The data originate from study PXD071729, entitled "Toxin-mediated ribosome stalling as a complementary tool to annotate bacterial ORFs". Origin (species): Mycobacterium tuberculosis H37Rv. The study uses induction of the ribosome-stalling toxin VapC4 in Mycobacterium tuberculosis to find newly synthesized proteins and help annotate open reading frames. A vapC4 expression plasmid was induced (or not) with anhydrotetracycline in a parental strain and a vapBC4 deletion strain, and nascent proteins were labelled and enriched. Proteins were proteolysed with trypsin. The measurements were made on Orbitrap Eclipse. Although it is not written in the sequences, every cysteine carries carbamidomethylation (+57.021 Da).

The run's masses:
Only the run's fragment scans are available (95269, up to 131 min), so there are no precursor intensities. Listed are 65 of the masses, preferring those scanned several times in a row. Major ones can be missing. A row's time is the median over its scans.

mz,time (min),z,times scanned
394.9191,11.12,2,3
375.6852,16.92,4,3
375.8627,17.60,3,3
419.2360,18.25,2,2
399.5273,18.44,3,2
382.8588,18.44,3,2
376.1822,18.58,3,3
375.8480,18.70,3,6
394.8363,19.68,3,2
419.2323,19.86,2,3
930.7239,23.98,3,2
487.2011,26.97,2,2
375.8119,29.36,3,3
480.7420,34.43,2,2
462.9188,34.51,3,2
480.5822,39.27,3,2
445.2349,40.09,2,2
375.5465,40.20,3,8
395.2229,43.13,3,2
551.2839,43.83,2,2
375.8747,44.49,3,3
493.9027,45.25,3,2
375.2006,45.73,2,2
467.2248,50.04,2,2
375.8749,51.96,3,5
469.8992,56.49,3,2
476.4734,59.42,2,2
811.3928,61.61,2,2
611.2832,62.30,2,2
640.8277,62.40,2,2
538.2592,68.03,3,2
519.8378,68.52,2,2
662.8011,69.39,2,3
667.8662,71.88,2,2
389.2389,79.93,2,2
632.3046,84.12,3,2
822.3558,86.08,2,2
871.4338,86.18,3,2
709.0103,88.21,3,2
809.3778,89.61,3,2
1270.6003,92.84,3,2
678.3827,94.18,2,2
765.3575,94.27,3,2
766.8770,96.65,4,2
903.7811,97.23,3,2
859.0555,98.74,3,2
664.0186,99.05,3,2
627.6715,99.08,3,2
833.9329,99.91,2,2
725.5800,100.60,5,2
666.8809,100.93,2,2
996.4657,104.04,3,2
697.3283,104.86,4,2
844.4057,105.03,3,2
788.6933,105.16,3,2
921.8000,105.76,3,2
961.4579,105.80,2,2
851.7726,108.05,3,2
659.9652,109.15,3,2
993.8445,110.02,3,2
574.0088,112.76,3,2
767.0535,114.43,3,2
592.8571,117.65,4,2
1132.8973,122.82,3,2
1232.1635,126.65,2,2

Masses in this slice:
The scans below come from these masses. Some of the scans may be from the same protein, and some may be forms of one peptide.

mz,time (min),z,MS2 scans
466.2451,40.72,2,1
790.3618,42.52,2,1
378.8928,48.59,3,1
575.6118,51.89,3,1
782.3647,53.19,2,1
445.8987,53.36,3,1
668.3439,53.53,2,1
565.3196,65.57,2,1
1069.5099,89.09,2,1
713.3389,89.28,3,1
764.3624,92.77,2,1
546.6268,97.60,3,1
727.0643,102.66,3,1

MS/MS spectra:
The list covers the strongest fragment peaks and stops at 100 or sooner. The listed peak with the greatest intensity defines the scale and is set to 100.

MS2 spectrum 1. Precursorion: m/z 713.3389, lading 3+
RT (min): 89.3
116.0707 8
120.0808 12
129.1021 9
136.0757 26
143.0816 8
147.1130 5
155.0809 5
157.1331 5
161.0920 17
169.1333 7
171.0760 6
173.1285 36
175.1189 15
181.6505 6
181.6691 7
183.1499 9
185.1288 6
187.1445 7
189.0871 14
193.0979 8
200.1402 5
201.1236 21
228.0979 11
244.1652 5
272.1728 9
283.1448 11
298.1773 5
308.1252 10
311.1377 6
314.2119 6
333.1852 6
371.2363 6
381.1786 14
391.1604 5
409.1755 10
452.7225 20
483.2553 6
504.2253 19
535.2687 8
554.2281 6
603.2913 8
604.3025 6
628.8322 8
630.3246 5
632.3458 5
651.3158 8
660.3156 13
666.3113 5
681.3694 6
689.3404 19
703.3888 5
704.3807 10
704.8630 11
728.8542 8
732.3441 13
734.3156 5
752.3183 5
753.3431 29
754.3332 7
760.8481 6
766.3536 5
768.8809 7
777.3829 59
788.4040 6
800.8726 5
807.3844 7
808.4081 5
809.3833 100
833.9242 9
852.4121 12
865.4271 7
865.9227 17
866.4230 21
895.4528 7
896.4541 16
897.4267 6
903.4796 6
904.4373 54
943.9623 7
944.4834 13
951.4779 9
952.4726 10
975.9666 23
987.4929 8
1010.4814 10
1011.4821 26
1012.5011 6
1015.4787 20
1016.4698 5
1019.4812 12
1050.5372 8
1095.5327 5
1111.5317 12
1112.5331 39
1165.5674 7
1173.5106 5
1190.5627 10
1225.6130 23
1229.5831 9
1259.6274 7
What each peak is: {"175.1189": "y1", "272.1728": "y2", "371.2363": "y3", "660.3156": "y5", "807.3844": "y6", "904.4373": "y7", "452.7225": "y7(2+)", "1190.5627": "y10", "311.1377": "b2", "554.2281": "b4", "752.3183": "b6", "483.2553": "y4-17", "1015.4787": "y8-17", "734.3156": "b6-18", "283.1448": "a2", "120.0808": "immonium F", "136.0757": "immonium Y"}
Peptide: YFENPTPVTGQPFCEVPR [high]
Source protein: Probable aldehyde dehydrogenase (Rv0458, P9WNY1)

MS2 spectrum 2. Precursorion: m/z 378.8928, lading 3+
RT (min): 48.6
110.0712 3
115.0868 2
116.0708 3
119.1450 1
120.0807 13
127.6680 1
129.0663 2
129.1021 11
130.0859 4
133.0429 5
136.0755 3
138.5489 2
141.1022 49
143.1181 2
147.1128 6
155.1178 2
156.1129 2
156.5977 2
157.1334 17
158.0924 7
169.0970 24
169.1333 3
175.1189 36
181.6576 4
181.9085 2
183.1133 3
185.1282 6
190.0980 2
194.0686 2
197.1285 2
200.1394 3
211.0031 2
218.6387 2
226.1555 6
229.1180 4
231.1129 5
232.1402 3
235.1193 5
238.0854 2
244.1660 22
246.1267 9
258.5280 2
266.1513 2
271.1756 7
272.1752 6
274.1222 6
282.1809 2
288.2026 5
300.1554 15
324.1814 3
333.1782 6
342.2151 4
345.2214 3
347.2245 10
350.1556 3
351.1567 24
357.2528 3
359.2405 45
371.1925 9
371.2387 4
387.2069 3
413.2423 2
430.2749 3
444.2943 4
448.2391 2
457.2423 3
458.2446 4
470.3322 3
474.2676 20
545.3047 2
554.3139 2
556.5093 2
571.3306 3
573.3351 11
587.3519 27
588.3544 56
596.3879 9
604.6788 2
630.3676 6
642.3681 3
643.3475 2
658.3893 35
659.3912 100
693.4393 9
What each peak is: {"175.1189": "y1", "371.2387": "y3", "596.3879": "y5", "693.4393": "y6", "347.2245": "y6(2+)", "158.0924": "y1-17"}
Peptide: VNIDPPKPVR [very low]
Source protein: ESX conserved component EccC2. ESX-2 type VII secretion system protein. Possible membrane protein (eccC2, O05450), if the peptide is right

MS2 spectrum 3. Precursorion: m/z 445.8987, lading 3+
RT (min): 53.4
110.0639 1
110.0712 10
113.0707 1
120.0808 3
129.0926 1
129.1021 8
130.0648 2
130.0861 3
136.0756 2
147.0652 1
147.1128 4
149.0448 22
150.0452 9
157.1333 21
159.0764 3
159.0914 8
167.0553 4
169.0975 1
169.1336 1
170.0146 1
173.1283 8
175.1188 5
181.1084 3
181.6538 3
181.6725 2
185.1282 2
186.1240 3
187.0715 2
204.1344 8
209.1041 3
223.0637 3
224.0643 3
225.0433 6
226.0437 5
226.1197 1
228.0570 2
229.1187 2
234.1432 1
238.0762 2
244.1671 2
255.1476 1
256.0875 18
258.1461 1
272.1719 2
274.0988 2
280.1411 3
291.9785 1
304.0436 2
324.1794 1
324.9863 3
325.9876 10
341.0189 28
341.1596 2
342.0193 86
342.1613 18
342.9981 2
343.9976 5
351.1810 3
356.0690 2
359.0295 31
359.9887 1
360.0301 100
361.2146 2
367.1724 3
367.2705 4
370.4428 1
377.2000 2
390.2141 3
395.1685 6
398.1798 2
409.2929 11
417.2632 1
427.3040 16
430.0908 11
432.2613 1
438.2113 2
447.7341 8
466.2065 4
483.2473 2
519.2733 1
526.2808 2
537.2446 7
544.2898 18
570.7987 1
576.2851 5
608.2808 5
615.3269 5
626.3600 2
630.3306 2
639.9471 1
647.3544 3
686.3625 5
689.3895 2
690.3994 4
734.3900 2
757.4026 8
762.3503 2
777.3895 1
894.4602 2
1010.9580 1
What each peak is: {"147.1128": "y1", "204.1344": "y2", "390.2141": "y3", "544.2898": "y5", "615.3269": "y6", "686.3625": "y7", "757.4026": "y8", "894.4602": "y9", "447.7341": "y9(2+)", "483.2473": "y10(2+)", "576.2851": "y12(2+)", "185.1282": "b2", "129.1021": "y1-18", "130.0861": "y1-17", "186.1240": "y2-18", "157.1333": "a2", "110.0712": "immonium H", "159.0914": "immonium W"}
Peptide: ALDAAHAAAPGWGK [high]
Source protein: Probable aldehyde dehydrogenase (Rv0458, P9WNY1)

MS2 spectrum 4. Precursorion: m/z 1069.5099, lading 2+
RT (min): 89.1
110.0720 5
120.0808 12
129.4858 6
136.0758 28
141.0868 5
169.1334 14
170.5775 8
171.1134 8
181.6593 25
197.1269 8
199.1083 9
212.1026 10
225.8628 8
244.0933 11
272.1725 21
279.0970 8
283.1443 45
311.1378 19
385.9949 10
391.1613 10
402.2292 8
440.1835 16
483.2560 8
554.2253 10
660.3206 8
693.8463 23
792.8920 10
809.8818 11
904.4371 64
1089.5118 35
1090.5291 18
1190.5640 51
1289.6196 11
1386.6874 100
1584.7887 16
The same neutral mass as scan 1, at another charge and at about the same time. Recurring here: that scan's b2, b4, y2, y5, y7 and y10.
What each peak is: {"272.1725": "y2", "660.3206": "y5", "904.4371": "y7", "1089.5118": "y9", "1190.5640": "y10", "1289.6196": "y11", "1386.6874": "y12", "693.8463": "y12(2+)", "1584.7887": "y14", "792.8920": "y14(2+)", "311.1378": "b2", "440.1835": "b3", "554.2253": "b4", "483.2560": "y4-17", "283.1443": "a2", "169.1334": "internal-PV-28", "171.1134": "internal-PT-28", "197.1269": "internal-PV", "199.1083": "internal-PT", "212.1026": "internal-NP", "244.0933": "internal-EN", "391.1613": "internal-FEN", "120.0808": "immonium F", "136.0758": "immonium Y"}
Peptide: YFENPTPVTGQPFCEVPR [high]
Source protein: Probable aldehyde dehydrogenase (Rv0458, P9WNY1)

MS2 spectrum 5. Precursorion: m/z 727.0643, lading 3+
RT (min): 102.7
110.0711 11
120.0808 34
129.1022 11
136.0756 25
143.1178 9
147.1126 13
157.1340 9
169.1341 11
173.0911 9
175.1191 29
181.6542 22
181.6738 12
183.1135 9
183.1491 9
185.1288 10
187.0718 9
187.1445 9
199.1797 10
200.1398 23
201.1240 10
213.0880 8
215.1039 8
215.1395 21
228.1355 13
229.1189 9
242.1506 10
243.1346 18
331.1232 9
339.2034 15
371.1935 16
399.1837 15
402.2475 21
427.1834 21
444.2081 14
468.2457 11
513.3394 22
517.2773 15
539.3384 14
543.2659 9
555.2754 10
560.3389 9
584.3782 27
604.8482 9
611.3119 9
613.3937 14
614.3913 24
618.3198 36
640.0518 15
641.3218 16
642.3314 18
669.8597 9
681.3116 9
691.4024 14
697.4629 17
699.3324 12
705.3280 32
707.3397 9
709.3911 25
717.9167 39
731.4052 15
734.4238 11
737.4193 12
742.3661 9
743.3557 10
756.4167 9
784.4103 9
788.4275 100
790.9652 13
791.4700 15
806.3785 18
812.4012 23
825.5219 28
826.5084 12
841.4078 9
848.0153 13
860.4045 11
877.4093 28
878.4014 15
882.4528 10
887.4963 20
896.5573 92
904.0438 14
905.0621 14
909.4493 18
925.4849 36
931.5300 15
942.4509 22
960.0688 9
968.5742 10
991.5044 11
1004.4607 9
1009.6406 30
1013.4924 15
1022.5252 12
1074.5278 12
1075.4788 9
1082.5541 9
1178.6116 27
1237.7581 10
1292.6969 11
What each peak is: {"175.1191": "y1", "402.2475": "y4", "517.2773": "y5", "618.3198": "y6", "731.4052": "y7", "788.4275": "y8", "887.4963": "y9", "737.4193": "b8", "1178.6116": "b13", "143.1178": "a2"}
Peptide: IGVPALADPGTGELVGITDVGAR at M+1 [fairly high]
Source protein: ESX conserved component EccC2. ESX-2 type VII secretion system protein. Possible membrane protein (eccC2, O05450)

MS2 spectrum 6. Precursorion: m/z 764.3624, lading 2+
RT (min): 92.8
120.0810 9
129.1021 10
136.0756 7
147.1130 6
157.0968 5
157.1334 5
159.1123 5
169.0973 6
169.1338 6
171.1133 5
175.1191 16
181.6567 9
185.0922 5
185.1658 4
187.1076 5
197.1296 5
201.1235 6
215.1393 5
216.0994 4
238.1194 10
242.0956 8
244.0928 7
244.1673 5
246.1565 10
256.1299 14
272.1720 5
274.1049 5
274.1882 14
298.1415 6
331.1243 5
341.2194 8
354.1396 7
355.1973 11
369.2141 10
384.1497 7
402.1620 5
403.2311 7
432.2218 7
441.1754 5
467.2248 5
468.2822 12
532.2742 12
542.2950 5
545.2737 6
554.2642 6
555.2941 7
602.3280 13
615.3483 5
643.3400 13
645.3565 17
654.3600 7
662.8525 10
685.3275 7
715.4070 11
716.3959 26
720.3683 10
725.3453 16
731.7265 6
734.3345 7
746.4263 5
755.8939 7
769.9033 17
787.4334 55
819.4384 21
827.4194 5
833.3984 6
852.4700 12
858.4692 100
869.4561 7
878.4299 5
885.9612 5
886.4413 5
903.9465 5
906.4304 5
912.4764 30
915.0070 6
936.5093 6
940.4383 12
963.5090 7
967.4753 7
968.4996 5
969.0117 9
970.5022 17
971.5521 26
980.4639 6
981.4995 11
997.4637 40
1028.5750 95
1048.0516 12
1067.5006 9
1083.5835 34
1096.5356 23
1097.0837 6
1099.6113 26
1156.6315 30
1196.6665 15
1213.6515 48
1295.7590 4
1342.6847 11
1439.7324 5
What each peak is: {"175.1191": "y1", "403.2311": "y3", "734.3345": "y6", "833.3984": "y7", "980.4639": "y8", "1067.5006": "y9", "256.1299": "b3", "238.1194": "b3-18", "120.0810": "immonium F"}
Peptide: SAPGFSFVSEDLDR at M+1 [fairly high]
Source protein: ESX conserved component EccC2. ESX-2 type VII secretion system protein. Possible membrane protein (eccC2, O05450)

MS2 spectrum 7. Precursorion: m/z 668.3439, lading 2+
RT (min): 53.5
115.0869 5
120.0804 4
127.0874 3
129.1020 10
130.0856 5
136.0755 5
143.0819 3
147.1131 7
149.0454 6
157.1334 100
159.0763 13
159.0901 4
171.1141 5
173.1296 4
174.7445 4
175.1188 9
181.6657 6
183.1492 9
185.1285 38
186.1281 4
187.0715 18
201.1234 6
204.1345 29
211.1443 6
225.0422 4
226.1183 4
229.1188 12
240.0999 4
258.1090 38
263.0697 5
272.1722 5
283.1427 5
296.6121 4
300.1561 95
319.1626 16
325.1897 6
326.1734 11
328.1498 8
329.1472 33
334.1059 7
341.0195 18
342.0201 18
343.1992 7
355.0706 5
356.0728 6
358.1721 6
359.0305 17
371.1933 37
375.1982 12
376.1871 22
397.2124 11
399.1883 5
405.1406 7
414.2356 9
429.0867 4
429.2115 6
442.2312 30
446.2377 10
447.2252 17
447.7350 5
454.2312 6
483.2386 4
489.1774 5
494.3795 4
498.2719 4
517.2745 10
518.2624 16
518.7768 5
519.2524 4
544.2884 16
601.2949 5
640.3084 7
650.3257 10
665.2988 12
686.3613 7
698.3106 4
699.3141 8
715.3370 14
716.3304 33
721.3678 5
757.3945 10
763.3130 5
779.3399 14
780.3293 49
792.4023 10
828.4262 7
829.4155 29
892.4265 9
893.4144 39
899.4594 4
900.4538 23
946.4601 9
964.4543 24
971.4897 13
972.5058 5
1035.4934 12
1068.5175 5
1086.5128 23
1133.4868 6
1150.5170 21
Same neutral mass as scan 3, at another charge and at about the same time. Recurring here: scan 3's b2, y1, y2, y5, y7, y8 and y9(2+).
What each peak is: {"147.1131": "y1", "204.1345": "y2", "544.2884": "y5", "686.3613": "y7", "757.3945": "y8", "447.7350": "y9(2+)", "518.7768": "y11(2+)", "185.1285": "b2", "300.1561": "b3", "371.1933": "b4", "442.2312": "b5", "650.3257": "b7", "721.3678": "b8", "792.4023": "b9", "129.1020": "y1-18", "130.0856": "y1-17", "157.1334": "a2", "343.1992": "a4", "414.2356": "a5", "226.1183": "internal-APG", "258.1090": "internal-DAA", "159.0901": "immonium W"}
Peptide: ALDAAHAAAPGWGK [high]
Source protein: Probable aldehyde dehydrogenase (Rv0458, P9WNY1)

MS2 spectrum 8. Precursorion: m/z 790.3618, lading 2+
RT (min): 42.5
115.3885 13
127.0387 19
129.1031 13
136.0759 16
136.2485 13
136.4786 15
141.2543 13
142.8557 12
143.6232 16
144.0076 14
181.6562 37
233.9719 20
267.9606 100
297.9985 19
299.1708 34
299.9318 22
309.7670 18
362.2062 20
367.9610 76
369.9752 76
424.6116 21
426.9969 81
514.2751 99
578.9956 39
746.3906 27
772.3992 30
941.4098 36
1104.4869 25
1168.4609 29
What each peak is: {"514.2751": "y4", "1168.4609": "y9", "299.1708": "b3", "941.4098": "y8-64", "136.0759": "immonium Y"}
Peptide: VAQLYM[Oxidation]DNDPQNR [fairly high]
Source protein: ESX conserved component EccC2. ESX-2 type VII secretion system protein. Possible membrane protein (eccC2, O05450)

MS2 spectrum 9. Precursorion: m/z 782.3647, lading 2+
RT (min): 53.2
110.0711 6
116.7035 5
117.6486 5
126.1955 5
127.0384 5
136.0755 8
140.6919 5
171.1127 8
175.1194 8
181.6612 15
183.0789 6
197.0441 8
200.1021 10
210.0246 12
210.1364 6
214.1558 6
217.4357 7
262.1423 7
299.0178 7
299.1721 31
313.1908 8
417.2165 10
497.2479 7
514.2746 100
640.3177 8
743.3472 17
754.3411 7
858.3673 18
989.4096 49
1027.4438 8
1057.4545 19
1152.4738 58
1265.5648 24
Compared with scan 8, this peptide measures about 15.99 Da lighter. The peaks in common include that scan's b3 and y4. Moved by the same mass: that scan's y9 to 1152.4738.
What each peak is: {"175.1194": "y1", "417.2165": "y3", "514.2746": "y4", "743.3472": "y6", "858.3673": "y7", "989.4096": "y8", "1152.4738": "y9", "1265.5648": "y10", "171.1127": "b2", "299.1721": "b3", "497.2479": "y4-17", "200.1021": "internal-AQ", "136.0755": "immonium Y"}
Peptide: VAQLYMDNDPQNR [high]
Source protein: ESX conserved component EccC2. ESX-2 type VII secretion system protein. Possible membrane protein (eccC2, O05450)

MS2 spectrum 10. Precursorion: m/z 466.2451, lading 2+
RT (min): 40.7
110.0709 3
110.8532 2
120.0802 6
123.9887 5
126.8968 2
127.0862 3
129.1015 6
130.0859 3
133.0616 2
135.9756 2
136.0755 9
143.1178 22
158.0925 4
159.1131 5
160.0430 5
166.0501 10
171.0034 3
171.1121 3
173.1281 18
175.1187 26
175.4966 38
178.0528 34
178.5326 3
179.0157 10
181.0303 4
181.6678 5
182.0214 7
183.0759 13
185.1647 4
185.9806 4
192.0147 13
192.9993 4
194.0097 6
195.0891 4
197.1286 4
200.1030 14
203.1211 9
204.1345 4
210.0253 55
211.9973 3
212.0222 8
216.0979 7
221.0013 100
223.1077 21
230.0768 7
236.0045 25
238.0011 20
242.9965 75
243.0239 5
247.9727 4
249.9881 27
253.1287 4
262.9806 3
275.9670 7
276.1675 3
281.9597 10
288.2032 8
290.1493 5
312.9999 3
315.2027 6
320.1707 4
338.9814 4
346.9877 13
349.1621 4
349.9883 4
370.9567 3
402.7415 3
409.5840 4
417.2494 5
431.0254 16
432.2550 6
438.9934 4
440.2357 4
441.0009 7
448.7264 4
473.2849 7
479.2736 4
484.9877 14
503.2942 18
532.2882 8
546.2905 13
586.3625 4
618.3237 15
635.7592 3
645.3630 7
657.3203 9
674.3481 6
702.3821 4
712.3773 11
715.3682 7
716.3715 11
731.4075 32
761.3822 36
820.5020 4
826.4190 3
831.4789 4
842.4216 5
What each peak is: {"175.1187": "y1", "288.2032": "y2", "417.2494": "y3", "546.2905": "y4", "674.3481": "y5", "761.3822": "y6", "171.1121": "b2", "158.0925": "y1-17", "657.3203": "y5-17", "143.1178": "a2"}
Peptide: GLSQEELR [fairly high]
Source protein: ESX conserved component EccC2. ESX-2 type VII secretion system protein. Possible membrane protein (eccC2, O05450)

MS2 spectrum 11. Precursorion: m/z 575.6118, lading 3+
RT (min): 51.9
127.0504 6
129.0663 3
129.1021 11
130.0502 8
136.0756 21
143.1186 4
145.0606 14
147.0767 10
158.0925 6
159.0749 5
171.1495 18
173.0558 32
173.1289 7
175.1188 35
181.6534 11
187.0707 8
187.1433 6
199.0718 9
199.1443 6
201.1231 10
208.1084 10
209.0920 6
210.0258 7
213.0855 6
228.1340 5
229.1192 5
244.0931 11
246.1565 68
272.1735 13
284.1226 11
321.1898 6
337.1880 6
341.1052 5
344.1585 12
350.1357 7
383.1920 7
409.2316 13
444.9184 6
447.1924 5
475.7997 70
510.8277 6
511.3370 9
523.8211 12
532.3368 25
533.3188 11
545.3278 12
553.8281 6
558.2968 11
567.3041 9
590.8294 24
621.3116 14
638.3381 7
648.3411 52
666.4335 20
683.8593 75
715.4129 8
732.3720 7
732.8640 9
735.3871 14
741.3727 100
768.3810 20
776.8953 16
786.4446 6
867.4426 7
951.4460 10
What each peak is: {"175.1188": "y1", "666.4335": "y6", "475.7997": "y8(2+)", "533.3188": "y9(2+)", "590.8294": "y10(2+)", "648.3411": "y11(2+)", "683.8593": "y12(2+)", "741.3727": "y13(2+)", "776.8953": "y14(2+)", "173.0558": "b2", "244.0931": "b3", "158.0925": "y1-17", "732.3720": "y13-18(2+)", "732.8640": "y13-17(2+)", "768.3810": "y14-17(2+)", "341.1052": "b4-18", "145.0606": "a2", "129.0663": "internal-GA", "187.0707": "internal-AD"}
Peptide: DGADADDDQRPAPLLR [high]
Source protein: ESX conserved component EccC2. ESX-2 type VII secretion system protein. Possible membrane protein (eccC2, O05450)
Likely interfering peptide: DPAVFPDPHR/2 at m/z 575.79, with b2 213.0855, b3 284.1226, b4 383.1920, y3 409.2316, y5 621.3116

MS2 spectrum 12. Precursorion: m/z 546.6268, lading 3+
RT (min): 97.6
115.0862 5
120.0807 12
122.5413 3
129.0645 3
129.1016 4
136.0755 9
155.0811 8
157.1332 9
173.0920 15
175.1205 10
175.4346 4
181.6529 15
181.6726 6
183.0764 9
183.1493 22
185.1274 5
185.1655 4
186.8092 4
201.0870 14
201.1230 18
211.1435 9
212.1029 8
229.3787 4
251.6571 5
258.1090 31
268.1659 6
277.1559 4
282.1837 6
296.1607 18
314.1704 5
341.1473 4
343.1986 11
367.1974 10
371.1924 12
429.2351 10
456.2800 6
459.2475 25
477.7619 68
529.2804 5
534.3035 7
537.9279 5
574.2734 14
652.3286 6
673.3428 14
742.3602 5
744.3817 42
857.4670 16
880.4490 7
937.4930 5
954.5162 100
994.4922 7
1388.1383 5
What each peak is: {"175.1205": "y1", "459.2475": "y3", "574.2734": "y4", "673.3428": "y5", "744.3817": "y6", "857.4670": "y7", "429.2351": "y7(2+)", "954.5162": "y8", "477.7619": "y8(2+)", "534.3035": "y9(2+)", "201.0870": "b2", "314.1704": "b3", "937.4930": "y8-17", "183.0764": "b2-18", "296.1607": "b3-18", "367.1974": "b4-18", "173.0920": "a2", "157.1332": "internal-AL-28", "183.1493": "internal-IP-28", "185.1274": "internal-AL", "211.1435": "internal-IP", "258.1090": "internal-AAD", "282.1837": "internal-PLA", "371.1924": "internal-LAAD", "120.0807": "immonium F"}
Peptide: EALAADIPLAVDHFR [high]
Source protein: Probable aldehyde dehydrogenase (Rv0458, P9WNY1)

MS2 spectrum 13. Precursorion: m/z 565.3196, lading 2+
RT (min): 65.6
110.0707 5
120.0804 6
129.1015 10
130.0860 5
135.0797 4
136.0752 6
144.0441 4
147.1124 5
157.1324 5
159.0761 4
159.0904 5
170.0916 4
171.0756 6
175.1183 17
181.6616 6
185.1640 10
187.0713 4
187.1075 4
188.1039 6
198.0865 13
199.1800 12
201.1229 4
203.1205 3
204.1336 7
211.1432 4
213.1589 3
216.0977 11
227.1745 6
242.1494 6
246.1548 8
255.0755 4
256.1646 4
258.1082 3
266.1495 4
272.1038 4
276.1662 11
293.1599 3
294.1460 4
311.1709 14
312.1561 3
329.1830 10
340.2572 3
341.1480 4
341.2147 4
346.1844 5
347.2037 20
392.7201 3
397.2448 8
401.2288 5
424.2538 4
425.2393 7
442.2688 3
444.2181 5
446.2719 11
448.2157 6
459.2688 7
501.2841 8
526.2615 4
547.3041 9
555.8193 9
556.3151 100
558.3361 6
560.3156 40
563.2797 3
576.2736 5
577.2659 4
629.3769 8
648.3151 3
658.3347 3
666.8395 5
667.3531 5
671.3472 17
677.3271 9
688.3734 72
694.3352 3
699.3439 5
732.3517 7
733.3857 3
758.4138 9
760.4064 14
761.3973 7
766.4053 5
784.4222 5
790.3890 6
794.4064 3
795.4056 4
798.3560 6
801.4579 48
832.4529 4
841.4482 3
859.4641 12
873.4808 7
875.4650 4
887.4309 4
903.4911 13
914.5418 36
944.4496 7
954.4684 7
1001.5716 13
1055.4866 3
What each peak is: {"175.1183": "y1", "246.1548": "y2", "347.2037": "y3", "446.2719": "y4", "560.3156": "y5", "688.3734": "y6", "801.4579": "y7", "401.2288": "y7(2+)", "914.5418": "y8", "1001.5716": "y9", "216.0977": "b2", "329.1830": "b3", "442.2688": "b4", "671.3472": "y6-17", "784.4222": "y7-17", "392.7201": "y7-17(2+)", "198.0865": "b2-18", "311.1709": "b3-18", "312.1561": "b3-17", "424.2538": "b4-18", "425.2393": "b4-17", "766.4053": "b7-17", "188.1039": "a2", "556.3151": "precursor-18(2+)", "199.1800": "internal-LL-28", "201.1229": "internal-SL", "227.1745": "internal-LL", "242.1494": "internal-LQ"}
Peptide: QSLLQNVTAR [high]
Source protein: ESX conserved component EccC2. ESX-2 type VII secretion system protein. Possible membrane protein (eccC2, O05450)
Likely interfering peptide: VGVLALQGDTR/2 at m/z 564.82, with b3 256.1646, y2 276.1662, y4 448.2157, y5 576.2736, y8 873.4808

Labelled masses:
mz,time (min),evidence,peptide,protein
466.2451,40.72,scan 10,GLSQEELR,eccC2
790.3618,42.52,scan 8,VAQLYM[Oxidation]DNDPQNR,eccC2
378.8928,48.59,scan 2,VNIDPPKPVR (only a guess),"eccC2, if the peptide is right"
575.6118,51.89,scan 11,DGADADDDQRPAPLLR,eccC2
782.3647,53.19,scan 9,VAQLYMDNDPQNR,eccC2
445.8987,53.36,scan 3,ALDAAHAAAPGWGK,Rv0458
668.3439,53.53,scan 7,ALDAAHAAAPGWGK,Rv0458
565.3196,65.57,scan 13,QSLLQNVTAR,eccC2
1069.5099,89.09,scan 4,YFENPTPVTGQPFCEVPR,Rv0458
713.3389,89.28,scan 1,YFENPTPVTGQPFCEVPR,Rv0458
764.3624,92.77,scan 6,SAPGFSFVSEDLDR at M+1,eccC2
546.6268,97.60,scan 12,EALAADIPLAVDHFR,Rv0458
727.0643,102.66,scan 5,IGVPALADPGTGELVGITDVGAR at M+1,eccC2

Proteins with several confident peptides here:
- Scans 1, 3, 4, 7 and 12: 3 peptides of Probable aldehyde dehydrogenase (Rv0458, P9WNY1). These scans cover residues 36-53, 62-75 and 113-127 of its 507 residues.
- Scans 5, 6, 8, 9, 10, 11 and 13: 6 peptides of ESX conserved component EccC2. ESX-2 type VII secretion system protein. Possible membrane protein (eccC2, O05450). These scans cover residues 215-228, 400-415, 1042-1051, 1095-1117, 1263-1270 and 1346-1358 of its 1396 residues. Scan 2 may belong here too.